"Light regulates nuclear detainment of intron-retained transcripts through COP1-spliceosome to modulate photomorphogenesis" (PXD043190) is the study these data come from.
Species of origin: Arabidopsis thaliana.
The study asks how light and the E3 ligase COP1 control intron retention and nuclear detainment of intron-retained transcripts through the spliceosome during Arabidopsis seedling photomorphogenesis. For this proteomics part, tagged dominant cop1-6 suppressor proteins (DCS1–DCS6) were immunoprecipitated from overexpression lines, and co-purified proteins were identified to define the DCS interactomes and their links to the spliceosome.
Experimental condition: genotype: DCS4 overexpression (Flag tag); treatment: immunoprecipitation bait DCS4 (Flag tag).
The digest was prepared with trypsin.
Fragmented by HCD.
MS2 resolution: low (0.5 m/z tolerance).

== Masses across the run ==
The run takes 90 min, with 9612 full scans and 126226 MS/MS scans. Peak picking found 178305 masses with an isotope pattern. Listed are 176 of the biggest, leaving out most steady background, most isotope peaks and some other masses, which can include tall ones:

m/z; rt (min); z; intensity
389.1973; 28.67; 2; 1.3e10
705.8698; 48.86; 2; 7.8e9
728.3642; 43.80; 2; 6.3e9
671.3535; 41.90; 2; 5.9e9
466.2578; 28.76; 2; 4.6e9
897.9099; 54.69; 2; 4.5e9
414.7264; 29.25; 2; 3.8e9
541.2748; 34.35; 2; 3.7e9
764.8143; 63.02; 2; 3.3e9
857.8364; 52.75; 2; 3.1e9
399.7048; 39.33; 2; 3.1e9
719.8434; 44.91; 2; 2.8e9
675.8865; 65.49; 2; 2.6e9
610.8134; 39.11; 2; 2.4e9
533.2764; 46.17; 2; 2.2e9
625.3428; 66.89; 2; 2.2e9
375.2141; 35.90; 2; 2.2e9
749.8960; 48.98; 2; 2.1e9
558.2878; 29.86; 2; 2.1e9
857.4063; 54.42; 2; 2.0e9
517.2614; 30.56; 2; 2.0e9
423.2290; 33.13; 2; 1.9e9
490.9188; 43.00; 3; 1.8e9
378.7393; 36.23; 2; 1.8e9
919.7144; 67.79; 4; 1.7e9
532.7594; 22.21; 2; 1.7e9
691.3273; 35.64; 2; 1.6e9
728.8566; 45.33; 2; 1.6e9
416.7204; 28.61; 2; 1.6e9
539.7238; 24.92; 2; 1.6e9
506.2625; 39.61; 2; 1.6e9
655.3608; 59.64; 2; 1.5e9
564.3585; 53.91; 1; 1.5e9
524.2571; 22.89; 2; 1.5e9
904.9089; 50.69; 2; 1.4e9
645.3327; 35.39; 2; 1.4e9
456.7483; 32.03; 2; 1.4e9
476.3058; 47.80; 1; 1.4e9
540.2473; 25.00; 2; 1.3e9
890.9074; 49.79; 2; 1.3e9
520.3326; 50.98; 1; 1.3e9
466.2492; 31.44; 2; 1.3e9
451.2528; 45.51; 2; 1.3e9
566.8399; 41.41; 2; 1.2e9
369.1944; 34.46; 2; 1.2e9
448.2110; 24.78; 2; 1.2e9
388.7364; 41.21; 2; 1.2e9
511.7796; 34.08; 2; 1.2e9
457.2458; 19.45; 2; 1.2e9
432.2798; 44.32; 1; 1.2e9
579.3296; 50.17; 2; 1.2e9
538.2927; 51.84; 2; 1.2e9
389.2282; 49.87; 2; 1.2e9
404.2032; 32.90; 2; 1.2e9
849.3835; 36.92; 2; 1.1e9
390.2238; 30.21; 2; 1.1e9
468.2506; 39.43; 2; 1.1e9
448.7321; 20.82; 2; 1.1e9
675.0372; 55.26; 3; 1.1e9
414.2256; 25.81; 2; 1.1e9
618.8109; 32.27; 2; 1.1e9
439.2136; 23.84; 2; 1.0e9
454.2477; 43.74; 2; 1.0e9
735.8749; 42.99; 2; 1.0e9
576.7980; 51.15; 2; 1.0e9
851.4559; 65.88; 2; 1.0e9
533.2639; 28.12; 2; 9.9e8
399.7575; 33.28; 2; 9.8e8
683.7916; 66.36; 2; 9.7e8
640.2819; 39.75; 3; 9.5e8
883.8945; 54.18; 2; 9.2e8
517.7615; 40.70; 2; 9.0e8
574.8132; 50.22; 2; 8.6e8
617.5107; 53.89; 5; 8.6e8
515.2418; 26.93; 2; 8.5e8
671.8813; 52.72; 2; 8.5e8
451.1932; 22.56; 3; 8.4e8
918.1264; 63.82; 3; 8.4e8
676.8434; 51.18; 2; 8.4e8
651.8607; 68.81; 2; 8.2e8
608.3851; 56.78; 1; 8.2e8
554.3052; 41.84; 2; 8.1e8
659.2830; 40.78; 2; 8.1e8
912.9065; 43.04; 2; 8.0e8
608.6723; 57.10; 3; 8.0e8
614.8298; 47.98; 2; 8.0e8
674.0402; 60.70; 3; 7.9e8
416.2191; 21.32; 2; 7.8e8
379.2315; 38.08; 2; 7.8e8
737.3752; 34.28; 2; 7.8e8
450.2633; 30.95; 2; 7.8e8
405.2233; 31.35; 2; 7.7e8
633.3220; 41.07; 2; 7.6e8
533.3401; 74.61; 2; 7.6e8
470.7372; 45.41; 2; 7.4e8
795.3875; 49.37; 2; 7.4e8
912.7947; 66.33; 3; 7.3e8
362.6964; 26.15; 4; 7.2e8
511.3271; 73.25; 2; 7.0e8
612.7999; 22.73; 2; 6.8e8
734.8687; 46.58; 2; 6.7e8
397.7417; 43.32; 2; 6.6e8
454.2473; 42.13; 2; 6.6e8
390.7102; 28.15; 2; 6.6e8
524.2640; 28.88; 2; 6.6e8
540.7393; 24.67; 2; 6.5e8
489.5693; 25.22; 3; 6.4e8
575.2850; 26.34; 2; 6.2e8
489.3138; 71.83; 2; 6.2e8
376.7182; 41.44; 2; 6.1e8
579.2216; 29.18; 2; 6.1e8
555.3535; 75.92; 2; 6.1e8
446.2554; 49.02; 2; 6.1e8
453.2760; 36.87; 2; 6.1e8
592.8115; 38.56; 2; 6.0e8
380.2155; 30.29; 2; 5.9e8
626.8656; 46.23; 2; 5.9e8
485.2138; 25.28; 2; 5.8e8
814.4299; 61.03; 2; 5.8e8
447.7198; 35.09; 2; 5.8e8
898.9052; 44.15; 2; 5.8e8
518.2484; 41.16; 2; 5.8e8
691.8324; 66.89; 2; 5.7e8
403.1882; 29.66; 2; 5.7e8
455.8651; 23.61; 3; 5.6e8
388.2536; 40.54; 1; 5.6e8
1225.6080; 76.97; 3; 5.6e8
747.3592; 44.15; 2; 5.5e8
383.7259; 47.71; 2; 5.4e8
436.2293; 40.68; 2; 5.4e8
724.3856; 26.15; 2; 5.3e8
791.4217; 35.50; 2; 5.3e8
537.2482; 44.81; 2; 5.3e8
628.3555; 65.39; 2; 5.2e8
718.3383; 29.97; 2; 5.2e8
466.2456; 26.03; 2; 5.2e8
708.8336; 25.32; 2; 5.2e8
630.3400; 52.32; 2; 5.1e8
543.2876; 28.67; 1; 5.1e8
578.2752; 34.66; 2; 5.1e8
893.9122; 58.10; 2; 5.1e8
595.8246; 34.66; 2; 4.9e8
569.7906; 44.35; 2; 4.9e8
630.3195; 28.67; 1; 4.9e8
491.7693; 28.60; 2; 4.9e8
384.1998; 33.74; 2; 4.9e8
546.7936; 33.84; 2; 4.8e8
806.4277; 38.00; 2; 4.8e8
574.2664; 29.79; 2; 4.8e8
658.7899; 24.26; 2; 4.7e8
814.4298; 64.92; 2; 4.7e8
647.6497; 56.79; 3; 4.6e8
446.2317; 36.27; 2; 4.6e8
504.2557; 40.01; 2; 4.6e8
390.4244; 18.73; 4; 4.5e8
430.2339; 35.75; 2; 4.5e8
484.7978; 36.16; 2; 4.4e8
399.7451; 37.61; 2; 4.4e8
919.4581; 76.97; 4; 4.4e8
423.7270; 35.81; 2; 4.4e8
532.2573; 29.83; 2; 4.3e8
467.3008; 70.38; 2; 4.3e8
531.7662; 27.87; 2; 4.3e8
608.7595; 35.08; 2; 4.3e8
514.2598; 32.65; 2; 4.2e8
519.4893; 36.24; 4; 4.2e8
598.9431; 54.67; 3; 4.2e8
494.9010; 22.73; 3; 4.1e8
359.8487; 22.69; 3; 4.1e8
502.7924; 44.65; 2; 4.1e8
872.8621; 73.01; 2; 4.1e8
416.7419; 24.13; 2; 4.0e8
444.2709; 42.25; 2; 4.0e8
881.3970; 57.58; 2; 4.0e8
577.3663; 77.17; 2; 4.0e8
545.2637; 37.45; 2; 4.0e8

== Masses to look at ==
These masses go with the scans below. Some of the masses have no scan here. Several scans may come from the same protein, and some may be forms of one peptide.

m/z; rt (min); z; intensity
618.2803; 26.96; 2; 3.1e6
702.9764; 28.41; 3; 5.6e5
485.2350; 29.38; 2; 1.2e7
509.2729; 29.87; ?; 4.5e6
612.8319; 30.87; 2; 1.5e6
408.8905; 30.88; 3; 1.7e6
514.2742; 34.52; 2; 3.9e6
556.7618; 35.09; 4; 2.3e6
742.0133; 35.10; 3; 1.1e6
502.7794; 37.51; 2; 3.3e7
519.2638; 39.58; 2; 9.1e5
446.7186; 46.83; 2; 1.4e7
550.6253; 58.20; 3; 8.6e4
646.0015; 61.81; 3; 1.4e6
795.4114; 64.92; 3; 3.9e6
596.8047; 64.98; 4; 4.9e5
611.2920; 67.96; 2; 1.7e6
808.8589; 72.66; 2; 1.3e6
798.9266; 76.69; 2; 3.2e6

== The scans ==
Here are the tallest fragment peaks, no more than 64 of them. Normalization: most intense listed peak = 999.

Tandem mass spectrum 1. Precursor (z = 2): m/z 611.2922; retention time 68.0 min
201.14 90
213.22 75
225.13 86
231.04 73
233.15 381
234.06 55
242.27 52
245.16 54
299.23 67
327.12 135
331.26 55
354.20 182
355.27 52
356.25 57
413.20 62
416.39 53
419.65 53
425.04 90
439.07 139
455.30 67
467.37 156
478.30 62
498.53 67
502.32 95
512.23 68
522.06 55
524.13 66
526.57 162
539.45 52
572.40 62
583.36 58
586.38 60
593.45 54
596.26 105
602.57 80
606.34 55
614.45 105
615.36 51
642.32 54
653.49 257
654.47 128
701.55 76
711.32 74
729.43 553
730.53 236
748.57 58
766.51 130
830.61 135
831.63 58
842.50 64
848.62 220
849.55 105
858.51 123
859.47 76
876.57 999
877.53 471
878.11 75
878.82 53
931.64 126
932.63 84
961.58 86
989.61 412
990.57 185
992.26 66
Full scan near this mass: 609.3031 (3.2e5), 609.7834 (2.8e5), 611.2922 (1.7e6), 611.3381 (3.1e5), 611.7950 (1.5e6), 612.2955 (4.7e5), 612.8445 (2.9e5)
Possible identities:
1. SHELFDFIVD [99%]
Interpreted peaks: {"225.13": "b2", "233.15": "y2", "354.20": "b3", "355.27": "b3 isotope", "467.37": "b4", "586.38": "a5", "614.45": "b5", "615.36": "b5 isotope", "729.43": "b6", "730.53": "b6 isotope", "858.51": "b7-18", "859.47": "b7-18 isotope", "876.57": "b7", "877.53": "b7 isotope", "961.58": "a8", "989.61": "b8", "990.57": "b8 isotope"}

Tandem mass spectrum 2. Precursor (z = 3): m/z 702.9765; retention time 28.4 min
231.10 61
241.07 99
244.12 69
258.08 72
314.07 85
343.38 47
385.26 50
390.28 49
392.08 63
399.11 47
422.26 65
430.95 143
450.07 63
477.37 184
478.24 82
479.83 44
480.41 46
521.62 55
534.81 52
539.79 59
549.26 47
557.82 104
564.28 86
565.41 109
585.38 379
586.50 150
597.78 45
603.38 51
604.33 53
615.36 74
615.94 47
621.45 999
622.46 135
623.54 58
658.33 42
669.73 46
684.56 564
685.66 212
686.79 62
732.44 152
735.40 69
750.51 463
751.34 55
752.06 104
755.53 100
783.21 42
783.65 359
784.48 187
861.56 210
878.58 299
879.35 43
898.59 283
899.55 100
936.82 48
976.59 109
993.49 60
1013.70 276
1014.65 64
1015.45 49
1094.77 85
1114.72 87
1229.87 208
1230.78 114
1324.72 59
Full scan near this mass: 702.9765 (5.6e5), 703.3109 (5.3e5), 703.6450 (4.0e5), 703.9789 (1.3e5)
Possible identities:
1. TRPDDVVDDTDQEGSSTNR [99%]
Interpreted peaks: {"390.28": "y3", "450.07": "b8^2", "477.37": "y4", "557.82": "b10^2", "585.38": "b5", "586.50": "b5 isotope", "603.38": "y6-18", "615.36": "b11^2", "621.45": "y6", "622.46": "y6 isotope", "684.56": "b6", "685.66": "b6 isotope", "732.44": "y7-18", "750.51": "y7", "751.34": "y7 isotope", "755.53": "a7", "783.65": "b7", "784.48": "b7 isotope", "861.56": "y8-17", "878.58": "y8", "898.59": "b8", "899.55": "b8 isotope", "976.59": "y9-17", "993.49": "y9", "1013.70": "b9", "1014.65": "b9 isotope", "1094.77": "y10", "1114.72": "b10", "1324.72": "y12"}

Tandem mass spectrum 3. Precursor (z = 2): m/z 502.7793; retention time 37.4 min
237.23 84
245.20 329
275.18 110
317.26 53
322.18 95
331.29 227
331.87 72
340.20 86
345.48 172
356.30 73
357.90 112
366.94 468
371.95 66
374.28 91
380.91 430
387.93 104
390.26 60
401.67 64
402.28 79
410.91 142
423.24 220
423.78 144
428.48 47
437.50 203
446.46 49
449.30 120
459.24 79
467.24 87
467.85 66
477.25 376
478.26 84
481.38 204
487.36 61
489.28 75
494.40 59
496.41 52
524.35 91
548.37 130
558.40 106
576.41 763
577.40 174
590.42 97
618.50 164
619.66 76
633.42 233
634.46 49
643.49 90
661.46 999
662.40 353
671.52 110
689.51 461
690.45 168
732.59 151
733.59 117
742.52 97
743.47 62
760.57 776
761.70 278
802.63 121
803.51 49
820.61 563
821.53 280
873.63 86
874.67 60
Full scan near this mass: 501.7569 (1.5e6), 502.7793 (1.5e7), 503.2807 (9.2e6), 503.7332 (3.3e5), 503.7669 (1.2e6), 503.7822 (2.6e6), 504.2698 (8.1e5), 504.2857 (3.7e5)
Possible identities:
1. ALSDHHVLL [90%]
2. ALSDHHVIL [10%]
Interpreted peaks under the best match: {"245.20": "y2", "380.91": "b7^2", "410.91": "y7^2", "481.38": "y4", "496.41": "a5", "524.35": "b5", "618.50": "y5", "619.66": "y5 isotope", "643.49": "b6-18", "661.46": "b6", "662.40": "b6 isotope", "742.52": "b7-18", "760.57": "b7", "761.70": "b7 isotope", "820.61": "y7", "821.53": "y7 isotope", "873.63": "b8", "874.67": "b8 isotope"}

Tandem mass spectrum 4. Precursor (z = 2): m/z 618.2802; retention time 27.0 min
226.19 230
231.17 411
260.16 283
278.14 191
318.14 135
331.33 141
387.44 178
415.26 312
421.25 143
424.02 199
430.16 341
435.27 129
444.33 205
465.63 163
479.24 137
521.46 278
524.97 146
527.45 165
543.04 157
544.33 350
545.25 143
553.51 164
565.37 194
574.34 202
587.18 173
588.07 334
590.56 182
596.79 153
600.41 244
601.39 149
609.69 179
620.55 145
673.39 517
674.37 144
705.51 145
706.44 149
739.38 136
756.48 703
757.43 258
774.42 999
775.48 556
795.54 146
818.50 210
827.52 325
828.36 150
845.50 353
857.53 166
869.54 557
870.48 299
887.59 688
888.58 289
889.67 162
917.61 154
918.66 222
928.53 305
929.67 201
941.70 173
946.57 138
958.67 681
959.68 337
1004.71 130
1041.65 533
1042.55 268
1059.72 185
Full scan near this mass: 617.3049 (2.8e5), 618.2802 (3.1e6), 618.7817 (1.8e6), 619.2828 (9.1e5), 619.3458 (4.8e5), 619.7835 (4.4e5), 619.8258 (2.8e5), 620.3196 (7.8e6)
Possible identities:
1. YNHEETIATAS [99%]
Interpreted peaks: {"260.16": "b2-18 or y3-18", "278.14": "b2 or y3", "415.26": "b3", "444.33": "y5-18 or b7^2", "544.33": "b4", "545.25": "b4 isotope", "609.69": "parent-18^2", "673.39": "b5", "674.37": "b5 isotope", "774.42": "b6", "775.48": "b6 isotope", "869.54": "b7-18", "887.59": "b7", "888.58": "b7 isotope", "958.67": "y9", "959.68": "y9 isotope", "1059.72": "b9"}

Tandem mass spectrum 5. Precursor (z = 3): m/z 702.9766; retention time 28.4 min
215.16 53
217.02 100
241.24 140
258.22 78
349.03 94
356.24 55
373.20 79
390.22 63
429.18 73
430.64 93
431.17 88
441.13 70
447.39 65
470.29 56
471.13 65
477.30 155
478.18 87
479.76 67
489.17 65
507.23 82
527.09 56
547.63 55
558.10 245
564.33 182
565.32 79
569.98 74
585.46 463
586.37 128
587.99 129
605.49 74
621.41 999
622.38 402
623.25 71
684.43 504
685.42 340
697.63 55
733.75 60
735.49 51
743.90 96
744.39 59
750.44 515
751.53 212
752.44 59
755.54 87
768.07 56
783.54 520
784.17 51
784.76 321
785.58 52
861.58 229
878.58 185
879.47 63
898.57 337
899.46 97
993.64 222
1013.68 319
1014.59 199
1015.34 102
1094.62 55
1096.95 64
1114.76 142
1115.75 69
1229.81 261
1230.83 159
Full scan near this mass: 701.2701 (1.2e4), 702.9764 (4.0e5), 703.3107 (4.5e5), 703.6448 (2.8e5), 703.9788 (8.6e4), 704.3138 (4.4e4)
Same precursor as scan 2 and at about the same time. Recurring here: scan 2's b10^2, y3, y4, y6, y7, y8, y9 and y10.
Possible identities:
1. TRPDDVVDDTDQEGSSTNR [99%]
Interpreted peaks: {"241.24": "b2-17", "258.22": "b2", "390.22": "y3", "470.29": "b4", "477.30": "y4", "507.23": "b9^2", "558.10": "b10^2", "564.33": "y5", "565.32": "y5 isotope", "585.46": "b5", "586.37": "b5 isotope", "605.49": "y11^2", "621.41": "y6", "622.38": "y6 isotope", "684.43": "b6", "743.90": "b13^2", "750.44": "y7", "751.53": "y7 isotope", "755.54": "a7", "783.54": "b7", "861.58": "y8-17", "878.58": "y8", "879.47": "y8 isotope", "898.57": "b8", "899.46": "b8 isotope", "993.64": "y9", "1013.68": "b9", "1014.59": "b9 isotope", "1094.62": "y10", "1114.76": "b10", "1115.75": "b10 isotope", "1229.81": "b11", "1230.83": "b11 isotope"}

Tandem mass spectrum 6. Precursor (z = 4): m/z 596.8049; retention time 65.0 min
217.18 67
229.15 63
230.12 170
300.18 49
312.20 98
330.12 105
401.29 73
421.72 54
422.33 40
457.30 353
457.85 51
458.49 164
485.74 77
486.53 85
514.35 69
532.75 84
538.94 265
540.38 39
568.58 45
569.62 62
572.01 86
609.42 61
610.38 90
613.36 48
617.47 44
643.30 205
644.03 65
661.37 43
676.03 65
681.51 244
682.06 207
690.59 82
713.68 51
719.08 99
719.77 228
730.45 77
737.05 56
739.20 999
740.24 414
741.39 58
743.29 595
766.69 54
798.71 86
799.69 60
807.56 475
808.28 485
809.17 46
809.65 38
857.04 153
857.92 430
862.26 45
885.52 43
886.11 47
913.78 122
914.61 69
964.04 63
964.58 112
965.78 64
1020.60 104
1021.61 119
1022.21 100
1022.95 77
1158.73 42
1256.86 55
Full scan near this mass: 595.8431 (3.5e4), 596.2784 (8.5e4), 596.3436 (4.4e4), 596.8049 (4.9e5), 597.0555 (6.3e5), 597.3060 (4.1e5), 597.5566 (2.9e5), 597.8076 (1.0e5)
Possible identities:
1. SAALDTLVHPFFDELRDPNAR [99%]
Interpreted peaks: {"230.12": "b3", "457.30": "y4", "485.74": "y8^2", "538.94": "y13^3", "572.01": "y14^3 or y5", "643.30": "y16^3 or b17^3", "681.51": "y11-18^2 or y17^3", "690.59": "y11^2", "719.08": "y18^3", "739.20": "y12^2", "807.56": "y13^2", "857.04": "y14^2", "913.78": "y15^2", "964.04": "y16^2", "1021.61": "y17^2"}

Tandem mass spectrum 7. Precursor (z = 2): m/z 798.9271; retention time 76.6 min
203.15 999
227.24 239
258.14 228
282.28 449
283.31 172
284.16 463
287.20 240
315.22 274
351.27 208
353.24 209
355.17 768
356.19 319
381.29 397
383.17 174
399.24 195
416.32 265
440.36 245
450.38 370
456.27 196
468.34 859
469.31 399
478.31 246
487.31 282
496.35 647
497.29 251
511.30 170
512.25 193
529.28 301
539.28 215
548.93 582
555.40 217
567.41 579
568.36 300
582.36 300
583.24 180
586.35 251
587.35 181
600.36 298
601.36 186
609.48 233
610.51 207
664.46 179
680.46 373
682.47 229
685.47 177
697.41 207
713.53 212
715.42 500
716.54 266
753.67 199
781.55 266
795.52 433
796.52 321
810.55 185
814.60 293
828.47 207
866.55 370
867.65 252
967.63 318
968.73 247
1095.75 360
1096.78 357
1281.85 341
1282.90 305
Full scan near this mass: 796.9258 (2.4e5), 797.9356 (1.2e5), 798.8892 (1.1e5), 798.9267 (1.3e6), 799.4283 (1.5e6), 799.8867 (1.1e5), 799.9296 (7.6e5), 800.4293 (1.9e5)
Possible identities:
1. DAPALVDLATGQEILA [99%]
Interpreted peaks: {"203.15": "y2", "284.16": "b3", "355.17": "b4", "440.36": "a5", "450.38": "b5-18", "468.34": "b5", "555.40": "y5-18", "567.41": "b6", "664.46": "b7-18", "682.47": "b7", "713.53": "y7-18", "795.52": "b8", "866.55": "b9", "867.65": "b9 isotope", "967.63": "b10", "968.73": "b10 isotope", "1281.85": "b13", "1282.90": "b13 isotope"}

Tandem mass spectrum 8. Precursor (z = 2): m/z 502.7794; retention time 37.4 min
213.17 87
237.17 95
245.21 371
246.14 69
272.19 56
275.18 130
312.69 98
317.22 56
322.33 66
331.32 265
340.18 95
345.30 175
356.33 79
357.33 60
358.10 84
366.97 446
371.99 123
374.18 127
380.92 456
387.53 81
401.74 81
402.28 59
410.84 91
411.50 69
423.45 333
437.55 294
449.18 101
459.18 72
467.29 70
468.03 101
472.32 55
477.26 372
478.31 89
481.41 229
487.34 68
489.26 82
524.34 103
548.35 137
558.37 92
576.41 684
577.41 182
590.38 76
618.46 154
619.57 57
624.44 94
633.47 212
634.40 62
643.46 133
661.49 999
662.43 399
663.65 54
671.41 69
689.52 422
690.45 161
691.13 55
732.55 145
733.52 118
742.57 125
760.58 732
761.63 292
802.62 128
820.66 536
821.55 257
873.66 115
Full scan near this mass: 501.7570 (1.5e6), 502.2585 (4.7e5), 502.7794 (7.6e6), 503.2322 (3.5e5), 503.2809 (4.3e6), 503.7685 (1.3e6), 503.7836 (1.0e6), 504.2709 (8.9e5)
The same precursor as scan 3 and at about the same time. The peaks in common include that scan's b7, b7^2, b8, y2, y4, y5, y7 and y7^2.
Possible identities:
1. ALSDHHVLL [90%]
2. ALSDHHVIL [10%]
Interpreted peaks under the best match: {"245.21": "y2", "272.19": "b3", "380.92": "b7^2", "410.84": "y7^2", "467.29": "y8^2", "481.41": "y4", "524.34": "b5", "618.46": "y5", "619.57": "y5 isotope", "643.46": "b6-18", "661.49": "b6", "662.43": "b6 isotope", "742.57": "b7-18", "760.58": "b7", "761.63": "b7 isotope", "820.66": "y7", "821.55": "y7 isotope", "873.66": "b8"}

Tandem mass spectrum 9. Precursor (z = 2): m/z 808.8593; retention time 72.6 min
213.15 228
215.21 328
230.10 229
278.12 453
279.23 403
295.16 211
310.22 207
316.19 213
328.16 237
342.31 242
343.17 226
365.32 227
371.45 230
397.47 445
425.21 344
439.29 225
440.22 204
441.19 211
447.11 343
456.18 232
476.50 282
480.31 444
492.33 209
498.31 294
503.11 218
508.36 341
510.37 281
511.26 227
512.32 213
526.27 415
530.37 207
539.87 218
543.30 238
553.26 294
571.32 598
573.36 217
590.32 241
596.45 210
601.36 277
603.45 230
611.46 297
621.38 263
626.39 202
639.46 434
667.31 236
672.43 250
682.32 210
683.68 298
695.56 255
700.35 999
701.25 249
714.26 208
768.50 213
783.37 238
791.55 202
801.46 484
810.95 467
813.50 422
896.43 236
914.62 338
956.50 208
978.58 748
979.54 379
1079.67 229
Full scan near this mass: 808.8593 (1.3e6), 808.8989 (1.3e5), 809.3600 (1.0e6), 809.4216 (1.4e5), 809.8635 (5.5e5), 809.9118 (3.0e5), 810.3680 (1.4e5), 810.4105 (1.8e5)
Possible identities:
1. GYGFITPDDGGEELF [75%]
2. anything else [25%]
Interpreted peaks: {"278.12": "b3", "279.23": "y2", "425.21": "b4", "510.37": "a5", "611.46": "a6", "621.38": "b6-18", "639.46": "b6", "978.58": "y9", "979.54": "y9 isotope"}

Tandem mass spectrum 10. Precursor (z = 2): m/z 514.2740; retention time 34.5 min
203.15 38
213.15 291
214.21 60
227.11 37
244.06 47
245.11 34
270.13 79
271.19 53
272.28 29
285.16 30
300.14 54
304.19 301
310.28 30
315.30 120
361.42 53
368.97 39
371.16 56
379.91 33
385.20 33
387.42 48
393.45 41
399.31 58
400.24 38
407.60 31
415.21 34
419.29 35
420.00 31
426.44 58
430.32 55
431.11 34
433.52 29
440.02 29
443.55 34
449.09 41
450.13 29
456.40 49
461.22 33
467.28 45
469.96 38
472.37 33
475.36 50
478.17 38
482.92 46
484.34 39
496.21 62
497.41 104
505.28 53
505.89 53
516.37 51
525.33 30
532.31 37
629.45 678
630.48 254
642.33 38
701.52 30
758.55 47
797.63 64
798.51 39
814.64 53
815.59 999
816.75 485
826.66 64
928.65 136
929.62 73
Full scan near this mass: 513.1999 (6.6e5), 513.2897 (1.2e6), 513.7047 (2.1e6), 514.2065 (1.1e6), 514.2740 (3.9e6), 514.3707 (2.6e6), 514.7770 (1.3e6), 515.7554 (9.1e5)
Possible identities:
1. VLGEPIDER [99%]
Interpreted peaks: {"213.15": "b2", "270.13": "b3", "304.19": "y2", "315.30": "y5^2", "399.31": "b4", "419.29": "y3", "496.21": "b5", "532.31": "y4", "629.45": "y5", "630.48": "y5 isotope", "758.55": "y6", "815.59": "y7", "816.75": "y7 isotope", "928.65": "y8", "929.62": "y8 isotope"}

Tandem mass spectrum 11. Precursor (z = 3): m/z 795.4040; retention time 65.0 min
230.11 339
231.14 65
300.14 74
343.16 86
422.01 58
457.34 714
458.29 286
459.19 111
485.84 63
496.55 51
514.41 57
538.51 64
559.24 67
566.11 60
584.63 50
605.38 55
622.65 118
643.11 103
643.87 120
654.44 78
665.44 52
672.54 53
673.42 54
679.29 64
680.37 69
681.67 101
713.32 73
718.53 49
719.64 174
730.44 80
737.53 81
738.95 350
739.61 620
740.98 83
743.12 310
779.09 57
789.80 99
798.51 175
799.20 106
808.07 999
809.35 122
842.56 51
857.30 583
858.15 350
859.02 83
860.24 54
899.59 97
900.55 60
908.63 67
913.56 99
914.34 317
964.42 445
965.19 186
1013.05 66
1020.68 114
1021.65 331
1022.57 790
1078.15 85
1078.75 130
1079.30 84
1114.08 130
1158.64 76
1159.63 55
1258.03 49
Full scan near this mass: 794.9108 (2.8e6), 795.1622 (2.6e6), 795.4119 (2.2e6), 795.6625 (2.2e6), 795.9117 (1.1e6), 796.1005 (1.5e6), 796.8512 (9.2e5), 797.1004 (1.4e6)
The same neutral mass as scan 6, at another charge and at about the same time. The peaks in common include scan 6's b3, y4, y8^2, y12^2, y14^2, y15^2 and y17^2.
Possible identities:
1. SAALDTLVHPFFDELRDPNAR [90%]
Interpreted peaks: {"230.11": "b3", "343.16": "b4", "457.34": "y4", "485.84": "y8^2", "559.24": "b6", "643.11": "y16^3", "654.44": "b7-18", "672.54": "b7", "681.67": "y17^3 or y11-18^2", "738.95": "y12^2", "743.12": "y19^3", "789.80": "parent-18^3", "798.51": "y13-18^2", "857.30": "y14^2", "908.63": "b9", "913.56": "y15^2", "964.42": "y16^2 or b17^2", "1021.65": "y17^2", "1078.15": "y18^2"}

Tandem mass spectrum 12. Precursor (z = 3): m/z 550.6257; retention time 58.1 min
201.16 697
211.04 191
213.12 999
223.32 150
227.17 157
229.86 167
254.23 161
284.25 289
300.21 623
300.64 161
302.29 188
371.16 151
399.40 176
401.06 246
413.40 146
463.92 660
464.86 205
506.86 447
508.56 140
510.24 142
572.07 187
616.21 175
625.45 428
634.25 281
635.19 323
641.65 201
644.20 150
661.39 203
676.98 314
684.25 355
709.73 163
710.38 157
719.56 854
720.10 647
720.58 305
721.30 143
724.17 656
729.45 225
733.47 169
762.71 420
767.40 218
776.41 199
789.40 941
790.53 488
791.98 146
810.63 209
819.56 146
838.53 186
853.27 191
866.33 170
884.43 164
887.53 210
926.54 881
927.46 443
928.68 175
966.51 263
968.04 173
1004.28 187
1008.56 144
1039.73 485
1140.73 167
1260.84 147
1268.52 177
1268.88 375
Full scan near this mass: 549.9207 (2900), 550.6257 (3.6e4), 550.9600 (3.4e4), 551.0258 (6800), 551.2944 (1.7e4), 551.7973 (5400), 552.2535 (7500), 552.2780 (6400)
Possible identities:
1. VLAVEVLHGFATEGAH [99%]
Interpreted peaks: {"213.12": "b2", "227.17": "y2", "284.25": "y3 or b3", "413.40": "y4", "463.92": "y9^2", "634.25": "y12^2", "684.25": "b13^2 or y13^2", "719.56": "y14^2", "789.40": "y8", "790.53": "y8 isotope", "926.54": "y9", "927.46": "y9 isotope", "1039.73": "y10"}

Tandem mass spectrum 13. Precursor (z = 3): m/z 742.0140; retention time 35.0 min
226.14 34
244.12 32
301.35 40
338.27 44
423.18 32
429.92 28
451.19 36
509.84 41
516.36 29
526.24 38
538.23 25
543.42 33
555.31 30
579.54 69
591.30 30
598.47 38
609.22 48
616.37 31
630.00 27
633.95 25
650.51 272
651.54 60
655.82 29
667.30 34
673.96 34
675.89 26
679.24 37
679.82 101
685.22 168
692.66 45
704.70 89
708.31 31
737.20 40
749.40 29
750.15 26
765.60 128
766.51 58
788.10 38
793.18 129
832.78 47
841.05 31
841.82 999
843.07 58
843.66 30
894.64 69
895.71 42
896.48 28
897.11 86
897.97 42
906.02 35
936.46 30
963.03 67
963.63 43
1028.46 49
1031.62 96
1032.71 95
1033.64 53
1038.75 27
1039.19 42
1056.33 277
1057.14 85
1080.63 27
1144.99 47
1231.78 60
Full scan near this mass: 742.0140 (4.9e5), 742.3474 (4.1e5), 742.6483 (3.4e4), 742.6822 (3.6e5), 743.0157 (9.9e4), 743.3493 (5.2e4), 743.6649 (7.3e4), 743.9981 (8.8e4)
Possible identities:
1. IGENEPSEHSIHEN[Deamidated]AYGLAR [98%]
Interpreted peaks: {"543.42": "b5", "579.54": "y5", "650.51": "y6", "651.54": "y6 isotope", "685.22": "y12^2", "704.70": "y19^3", "765.60": "y7", "766.51": "y7 isotope", "788.10": "b14^2", "793.18": "y14^2", "841.82": "y15^2", "894.64": "y8", "895.71": "y8 isotope", "897.11": "y16-18^2", "906.02": "y16^2", "1031.62": "y9", "1056.33": "y19^2", "1080.63": "b10", "1231.78": "y11"}

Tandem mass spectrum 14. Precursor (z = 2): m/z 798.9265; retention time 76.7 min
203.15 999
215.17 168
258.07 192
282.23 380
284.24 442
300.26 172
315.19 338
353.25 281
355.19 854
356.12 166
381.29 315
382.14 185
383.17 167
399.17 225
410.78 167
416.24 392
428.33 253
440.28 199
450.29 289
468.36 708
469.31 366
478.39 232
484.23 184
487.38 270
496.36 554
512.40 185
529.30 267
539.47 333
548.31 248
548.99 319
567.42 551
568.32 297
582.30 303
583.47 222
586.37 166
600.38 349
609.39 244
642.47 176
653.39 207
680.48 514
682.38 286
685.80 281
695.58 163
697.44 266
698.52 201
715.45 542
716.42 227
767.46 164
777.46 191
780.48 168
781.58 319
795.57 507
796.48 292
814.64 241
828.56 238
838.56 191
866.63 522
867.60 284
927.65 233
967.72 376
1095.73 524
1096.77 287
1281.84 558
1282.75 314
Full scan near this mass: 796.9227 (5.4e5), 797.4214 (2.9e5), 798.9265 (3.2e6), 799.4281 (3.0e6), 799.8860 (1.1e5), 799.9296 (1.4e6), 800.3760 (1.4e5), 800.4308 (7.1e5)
Same precursor as scan 7 and at about the same time. The peaks in common include that scan's b5, b6, b7, b8, b9, b10, b13 and y2.
Possible identities:
1. DAPALVDLATGQEILA [99%]
Interpreted peaks: {"203.15": "y2", "284.24": "b3", "355.19": "b4", "356.12": "b4 isotope", "440.28": "a5", "450.29": "b5-18", "468.36": "b5", "567.42": "b6", "682.38": "b7", "777.46": "b8-18", "795.57": "b8", "796.48": "b8 isotope", "866.63": "b9", "867.60": "b9 isotope", "967.72": "b10", "1281.84": "b13", "1282.75": "b13 isotope"}

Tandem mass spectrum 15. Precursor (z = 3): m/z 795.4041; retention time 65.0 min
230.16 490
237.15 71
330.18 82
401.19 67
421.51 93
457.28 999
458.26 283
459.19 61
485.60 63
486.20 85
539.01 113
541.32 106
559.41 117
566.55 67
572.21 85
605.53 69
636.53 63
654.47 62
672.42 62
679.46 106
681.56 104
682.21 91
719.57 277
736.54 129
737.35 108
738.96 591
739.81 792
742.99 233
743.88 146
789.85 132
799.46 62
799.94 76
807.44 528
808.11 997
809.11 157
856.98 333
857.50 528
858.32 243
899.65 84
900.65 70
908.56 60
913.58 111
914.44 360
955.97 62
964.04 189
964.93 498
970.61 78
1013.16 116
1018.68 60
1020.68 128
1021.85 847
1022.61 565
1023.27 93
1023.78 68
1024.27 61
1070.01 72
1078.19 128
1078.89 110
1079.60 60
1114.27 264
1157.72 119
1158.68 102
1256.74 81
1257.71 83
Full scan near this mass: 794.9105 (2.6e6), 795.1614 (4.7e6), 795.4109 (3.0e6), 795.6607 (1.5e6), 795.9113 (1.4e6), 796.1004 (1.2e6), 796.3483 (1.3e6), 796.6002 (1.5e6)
Same neutral mass as scan 6, at another charge and at about the same time. The peaks in common include scan 6's y4, y12^2, y13^2, y13^3, y14^2, y15^2, y16^2 and y17^2.
Possible identities:
1. SAALDTLVHPFFDELRDPNAR [99%]
Interpreted peaks: {"230.16": "b3", "421.51": "y7^2", "457.28": "y4", "539.01": "y13^3", "541.32": "b6-18", "559.41": "b6", "572.21": "y5", "654.47": "b7-18", "672.42": "b7", "681.56": "y17^3 or y11-18^2", "738.96": "y12^2", "742.99": "y19^3", "807.44": "y13^2", "856.98": "y14^2", "908.56": "b9", "913.58": "y15^2", "964.04": "y16^2", "964.93": "b17^2", "970.61": "y8", "1013.16": "b18^2", "1021.85": "y17^2", "1070.01": "b19^2", "1078.19": "y18^2"}

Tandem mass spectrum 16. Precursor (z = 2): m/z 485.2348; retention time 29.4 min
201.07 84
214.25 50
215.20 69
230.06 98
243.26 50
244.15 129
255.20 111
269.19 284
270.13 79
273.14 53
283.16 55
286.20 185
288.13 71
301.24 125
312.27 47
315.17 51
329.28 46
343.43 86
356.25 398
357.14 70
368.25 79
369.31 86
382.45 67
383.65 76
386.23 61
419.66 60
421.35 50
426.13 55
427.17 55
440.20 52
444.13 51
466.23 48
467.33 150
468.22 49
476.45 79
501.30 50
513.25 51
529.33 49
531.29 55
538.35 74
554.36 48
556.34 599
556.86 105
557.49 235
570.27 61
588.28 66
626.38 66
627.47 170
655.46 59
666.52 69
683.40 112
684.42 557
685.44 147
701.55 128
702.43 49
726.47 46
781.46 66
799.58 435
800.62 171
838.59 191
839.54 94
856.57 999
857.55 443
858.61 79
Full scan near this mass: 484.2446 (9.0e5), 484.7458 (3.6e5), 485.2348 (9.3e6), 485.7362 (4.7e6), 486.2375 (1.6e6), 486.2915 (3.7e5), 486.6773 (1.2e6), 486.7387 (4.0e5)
Possible identities:
1. LGDGAAESLH [99%]
Interpreted peaks: {"269.19": "y2", "286.20": "b3", "343.43": "b4", "356.25": "y3", "357.14": "y3 isotope", "467.33": "b6-18 or y4-18", "538.35": "y5-18", "556.34": "y5", "627.47": "y6", "666.52": "y7-18", "683.40": "b8-18", "684.42": "y7", "685.44": "y7 isotope", "701.55": "b8", "702.43": "b8 isotope", "781.46": "y8-18", "799.58": "y8", "800.62": "y8 isotope", "856.57": "y9", "857.55": "y9 isotope"}

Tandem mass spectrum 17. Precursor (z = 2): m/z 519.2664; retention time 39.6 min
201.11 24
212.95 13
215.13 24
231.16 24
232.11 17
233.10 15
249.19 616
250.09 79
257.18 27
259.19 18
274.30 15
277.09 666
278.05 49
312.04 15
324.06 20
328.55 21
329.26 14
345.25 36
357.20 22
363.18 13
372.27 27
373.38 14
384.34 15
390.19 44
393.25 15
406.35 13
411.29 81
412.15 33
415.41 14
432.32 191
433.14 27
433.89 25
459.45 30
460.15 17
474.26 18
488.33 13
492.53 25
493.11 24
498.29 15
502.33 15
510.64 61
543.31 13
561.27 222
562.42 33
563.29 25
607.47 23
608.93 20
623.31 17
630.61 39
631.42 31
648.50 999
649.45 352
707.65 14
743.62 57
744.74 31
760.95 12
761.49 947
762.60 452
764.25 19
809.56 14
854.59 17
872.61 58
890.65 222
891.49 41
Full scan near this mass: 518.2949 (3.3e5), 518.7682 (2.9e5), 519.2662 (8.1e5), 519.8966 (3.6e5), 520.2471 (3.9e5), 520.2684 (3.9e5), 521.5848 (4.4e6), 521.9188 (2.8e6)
Possible identities:
1. FEISESAVR [99%]
Interpreted peaks: {"249.19": "a2", "257.18": "y2-17", "277.09": "b2", "345.25": "y3", "372.27": "b3-18", "390.19": "b3", "432.32": "y4", "433.14": "y4 isotope", "561.27": "y5", "562.42": "y5 isotope", "648.50": "y6", "649.45": "y6 isotope", "761.49": "y7", "762.60": "y7 isotope", "872.61": "y8-18", "890.65": "y8", "891.49": "y8 isotope"}

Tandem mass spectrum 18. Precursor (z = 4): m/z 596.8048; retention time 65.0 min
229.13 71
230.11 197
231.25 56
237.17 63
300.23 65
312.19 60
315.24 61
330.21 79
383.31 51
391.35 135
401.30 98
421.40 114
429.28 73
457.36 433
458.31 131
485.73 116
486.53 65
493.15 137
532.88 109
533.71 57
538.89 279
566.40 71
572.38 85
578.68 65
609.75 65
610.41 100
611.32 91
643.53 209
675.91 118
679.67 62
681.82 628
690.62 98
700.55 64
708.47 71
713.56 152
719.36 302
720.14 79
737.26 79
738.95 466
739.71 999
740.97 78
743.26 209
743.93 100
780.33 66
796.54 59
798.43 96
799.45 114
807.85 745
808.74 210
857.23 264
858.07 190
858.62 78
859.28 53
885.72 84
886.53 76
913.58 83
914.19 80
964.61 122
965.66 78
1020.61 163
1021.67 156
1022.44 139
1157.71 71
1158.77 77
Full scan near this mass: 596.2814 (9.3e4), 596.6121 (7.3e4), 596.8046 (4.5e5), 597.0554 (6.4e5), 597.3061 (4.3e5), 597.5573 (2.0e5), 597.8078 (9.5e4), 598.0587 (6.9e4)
The same neutral mass as scan 11, in a different charge state and at about the same time. Shared peaks include scan 11's b3, y4, y8^2, y12^2, y14^2 and y15^2.
Possible identities:
1. SAALDTLVHPFFDELRDPNAR [99%]
Interpreted peaks: {"230.11": "b3", "315.24": "a4", "421.40": "y7^2", "457.36": "y4", "485.73": "y8^2", "493.15": "y12^3", "538.89": "y13^3", "572.38": "y5", "690.62": "y11^2", "719.36": "y18^3", "738.95": "y12^2", "798.43": "y13-18^2", "807.85": "y13^2", "857.23": "y14^2", "913.58": "y15^2"}

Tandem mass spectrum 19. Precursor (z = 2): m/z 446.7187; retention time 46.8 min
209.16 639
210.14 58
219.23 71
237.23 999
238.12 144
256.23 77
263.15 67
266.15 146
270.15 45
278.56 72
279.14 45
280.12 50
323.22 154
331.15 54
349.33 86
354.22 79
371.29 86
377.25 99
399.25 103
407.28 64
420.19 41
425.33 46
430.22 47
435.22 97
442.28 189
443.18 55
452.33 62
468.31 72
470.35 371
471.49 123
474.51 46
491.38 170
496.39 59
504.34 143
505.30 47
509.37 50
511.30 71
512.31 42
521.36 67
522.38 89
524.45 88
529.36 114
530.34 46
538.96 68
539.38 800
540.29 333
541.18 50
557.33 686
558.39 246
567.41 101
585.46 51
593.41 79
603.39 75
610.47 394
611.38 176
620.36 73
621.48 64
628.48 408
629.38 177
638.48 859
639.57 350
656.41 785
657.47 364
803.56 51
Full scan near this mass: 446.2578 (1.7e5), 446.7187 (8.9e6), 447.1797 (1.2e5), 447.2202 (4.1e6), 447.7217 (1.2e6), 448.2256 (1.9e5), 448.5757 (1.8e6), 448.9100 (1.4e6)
Possible identities:
1. AHGGFSVFA [99%]
Interpreted peaks: {"209.16": "b2", "219.23": "y2-18", "237.23": "y2", "266.15": "b3", "323.22": "b4", "442.28": "a5", "452.33": "b5-18", "470.35": "b5", "471.49": "b5 isotope", "529.36": "a6", "557.33": "b6", "558.39": "b6 isotope", "656.41": "b7", "657.47": "b7 isotope"}

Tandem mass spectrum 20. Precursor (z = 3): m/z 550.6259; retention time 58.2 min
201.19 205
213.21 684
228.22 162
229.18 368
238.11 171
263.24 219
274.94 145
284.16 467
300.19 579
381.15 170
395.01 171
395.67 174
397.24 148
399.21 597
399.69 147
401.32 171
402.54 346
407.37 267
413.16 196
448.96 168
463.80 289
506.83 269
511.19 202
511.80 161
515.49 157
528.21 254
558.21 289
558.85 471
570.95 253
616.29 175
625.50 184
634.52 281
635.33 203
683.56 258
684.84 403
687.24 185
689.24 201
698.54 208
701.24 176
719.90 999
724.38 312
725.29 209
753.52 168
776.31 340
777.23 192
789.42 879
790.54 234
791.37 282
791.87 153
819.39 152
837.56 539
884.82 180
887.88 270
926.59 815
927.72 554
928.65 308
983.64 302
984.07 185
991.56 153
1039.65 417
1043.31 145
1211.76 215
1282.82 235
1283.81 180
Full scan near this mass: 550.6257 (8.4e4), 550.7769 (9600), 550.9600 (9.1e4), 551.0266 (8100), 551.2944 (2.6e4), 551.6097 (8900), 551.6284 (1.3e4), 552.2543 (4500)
The same precursor as scan 12 and at about the same time. Shared peaks include scan 12's b2, y4, y8, y9, y9^2, y10 and y12^2.
Possible identities:
1. VLAVEVLHGFATEGAH [99%]
Interpreted peaks: {"213.21": "b2", "284.16": "y3 or b3", "395.67": "y8^2", "413.16": "y4", "463.80": "y9^2", "625.50": "y12-18^2", "634.52": "y12^2", "724.38": "b7", "776.31": "y15^2", "789.42": "y8", "790.54": "y8 isotope", "926.59": "y9", "927.72": "y9 isotope", "1039.65": "y10"}

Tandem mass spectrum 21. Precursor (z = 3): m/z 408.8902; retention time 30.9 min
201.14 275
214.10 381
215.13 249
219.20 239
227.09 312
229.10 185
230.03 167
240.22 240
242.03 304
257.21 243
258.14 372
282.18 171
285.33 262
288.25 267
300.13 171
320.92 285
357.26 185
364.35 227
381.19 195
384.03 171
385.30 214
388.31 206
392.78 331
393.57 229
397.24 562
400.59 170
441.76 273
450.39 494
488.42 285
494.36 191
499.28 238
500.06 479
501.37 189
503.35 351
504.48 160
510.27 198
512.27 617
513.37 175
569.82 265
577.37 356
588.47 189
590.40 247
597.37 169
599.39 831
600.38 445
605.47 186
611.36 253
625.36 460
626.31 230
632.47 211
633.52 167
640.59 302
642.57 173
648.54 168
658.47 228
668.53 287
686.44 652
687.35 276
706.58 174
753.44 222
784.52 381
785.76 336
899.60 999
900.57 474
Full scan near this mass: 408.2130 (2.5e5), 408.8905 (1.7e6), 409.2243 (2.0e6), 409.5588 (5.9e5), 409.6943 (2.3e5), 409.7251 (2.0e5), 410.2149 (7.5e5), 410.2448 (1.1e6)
Possible identities:
1. ILVDGSHDIQK [99%]
Interpreted peaks: {"227.09": "b2", "320.92": "y5^2", "364.35": "y6^2", "388.31": "y3", "392.78": "y7^2", "450.39": "y8^2", "500.06": "y9^2", "503.35": "y4", "504.48": "y4 isotope", "640.59": "y5", "784.52": "y7", "899.60": "y8", "900.57": "y8 isotope"}

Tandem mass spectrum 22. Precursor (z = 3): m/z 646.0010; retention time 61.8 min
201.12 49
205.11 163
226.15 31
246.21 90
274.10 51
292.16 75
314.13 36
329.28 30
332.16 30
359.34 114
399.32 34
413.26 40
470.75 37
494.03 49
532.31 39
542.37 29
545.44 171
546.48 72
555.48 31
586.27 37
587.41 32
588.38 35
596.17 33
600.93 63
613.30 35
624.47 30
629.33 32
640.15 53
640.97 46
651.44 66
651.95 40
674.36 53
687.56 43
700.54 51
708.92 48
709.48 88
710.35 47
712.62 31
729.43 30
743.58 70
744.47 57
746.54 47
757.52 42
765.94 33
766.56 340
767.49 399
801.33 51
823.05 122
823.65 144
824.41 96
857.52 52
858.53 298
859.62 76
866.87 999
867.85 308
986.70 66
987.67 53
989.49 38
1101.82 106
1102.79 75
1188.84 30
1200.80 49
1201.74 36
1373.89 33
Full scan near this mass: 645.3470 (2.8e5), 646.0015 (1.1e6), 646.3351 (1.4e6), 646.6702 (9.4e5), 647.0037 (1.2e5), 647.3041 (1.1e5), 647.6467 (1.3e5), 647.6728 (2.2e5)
Possible identities:
1. GFSIDDTVDKDVVGELVK [99%]
Interpreted peaks: {"205.11": "b2", "246.21": "y2", "274.10": "b3-18", "292.16": "b3", "359.34": "y3", "494.03": "y9^2", "545.44": "y5", "546.48": "y5 isotope", "588.38": "b11-18^2", "600.93": "y11^2", "651.44": "y12^2", "708.92": "y13^2", "743.58": "y7", "766.56": "y14^2", "823.05": "y15^2", "858.53": "y8", "859.62": "y8 isotope", "866.87": "y16^2", "986.70": "y9", "987.67": "y9 isotope", "1101.82": "y10", "1102.79": "y10 isotope", "1200.80": "y11", "1201.74": "y11 isotope"}

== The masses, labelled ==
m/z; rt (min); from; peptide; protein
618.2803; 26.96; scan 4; YNHEETIATAS; ISPH
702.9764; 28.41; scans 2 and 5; TRPDDVVDDTDQEGSSTNR; GRV2
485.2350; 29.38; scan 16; LGDGAAESLH; FBA8
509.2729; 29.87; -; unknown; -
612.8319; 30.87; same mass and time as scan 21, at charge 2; ILVDGSHDIQK; FBA8 (or a close relative)
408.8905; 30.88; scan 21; ILVDGSHDIQK; FBA8 (or a close relative)
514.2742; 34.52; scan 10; VLGEPIDER; At5g08670 (or a close relative)
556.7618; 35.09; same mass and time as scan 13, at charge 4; IGENEPSEHSIHEN[Deamidated]AYGLAR; FBA8
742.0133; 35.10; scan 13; IGENEPSEHSIHEN[Deamidated]AYGLAR; FBA8
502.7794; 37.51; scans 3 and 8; ALSDHHVLL; FBA8 (or a close relative)
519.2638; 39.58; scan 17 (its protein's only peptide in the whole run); FEISESAVR; 3BETAHSD/D3 (rests on one peptide)
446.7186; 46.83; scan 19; AHGGFSVFA; At5g08670 (or a close relative)
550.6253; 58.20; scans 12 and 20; VLAVEVLHGFATEGAH; GRV2
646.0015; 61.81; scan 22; GFSIDDTVDKDVVGELVK; HXK2
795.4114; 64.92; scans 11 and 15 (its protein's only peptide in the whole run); SAALDTLVHPFFDELRDPNAR; ASK1 (rests on one peptide)
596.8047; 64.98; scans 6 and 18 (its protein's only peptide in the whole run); SAALDTLVHPFFDELRDPNAR; ASK1 (rests on one peptide)
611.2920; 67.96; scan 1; SHELFDFIVD; HXK2
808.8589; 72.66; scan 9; GYGFITPDDGGEELF (uncertain); CSP3, if the peptide is right
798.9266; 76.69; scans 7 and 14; DAPALVDLATGQEILA; At5g08670 (or a close relative)

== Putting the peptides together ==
- Scans 1 and 22: 2 peptides of Hexokinase-2 (HXK2, P93834). These scans cover residues 140-149 and 196-213 of its 502 residues.
- Scans 2, 5, 12 and 20: 2 peptides of DnaJ homolog subfamily C GRV2 (GRV2, F4IVL6). These scans cover residues 742-760 and 2479-2494 of its 2554 residues.
- Scans 3, 8, 13, 16 and 21: 4 peptides of Fructose-bisphosphate aldolase 8, cytosolic (FBA8, Q9LF98). These scans cover residues 149-168, 186-196, 211-219 and 343-352 of its 358 residues. 2 of the peptides could also come from a close relative.
- Scans 7, 10, 14 and 19: 3 peptides of ATP synthase subunit beta-1, mitochondrial (At5g08670, P83483). These scans cover residues 172-180, 194-209 and 251-259 of its 556 residues. Each could also come from a close relative.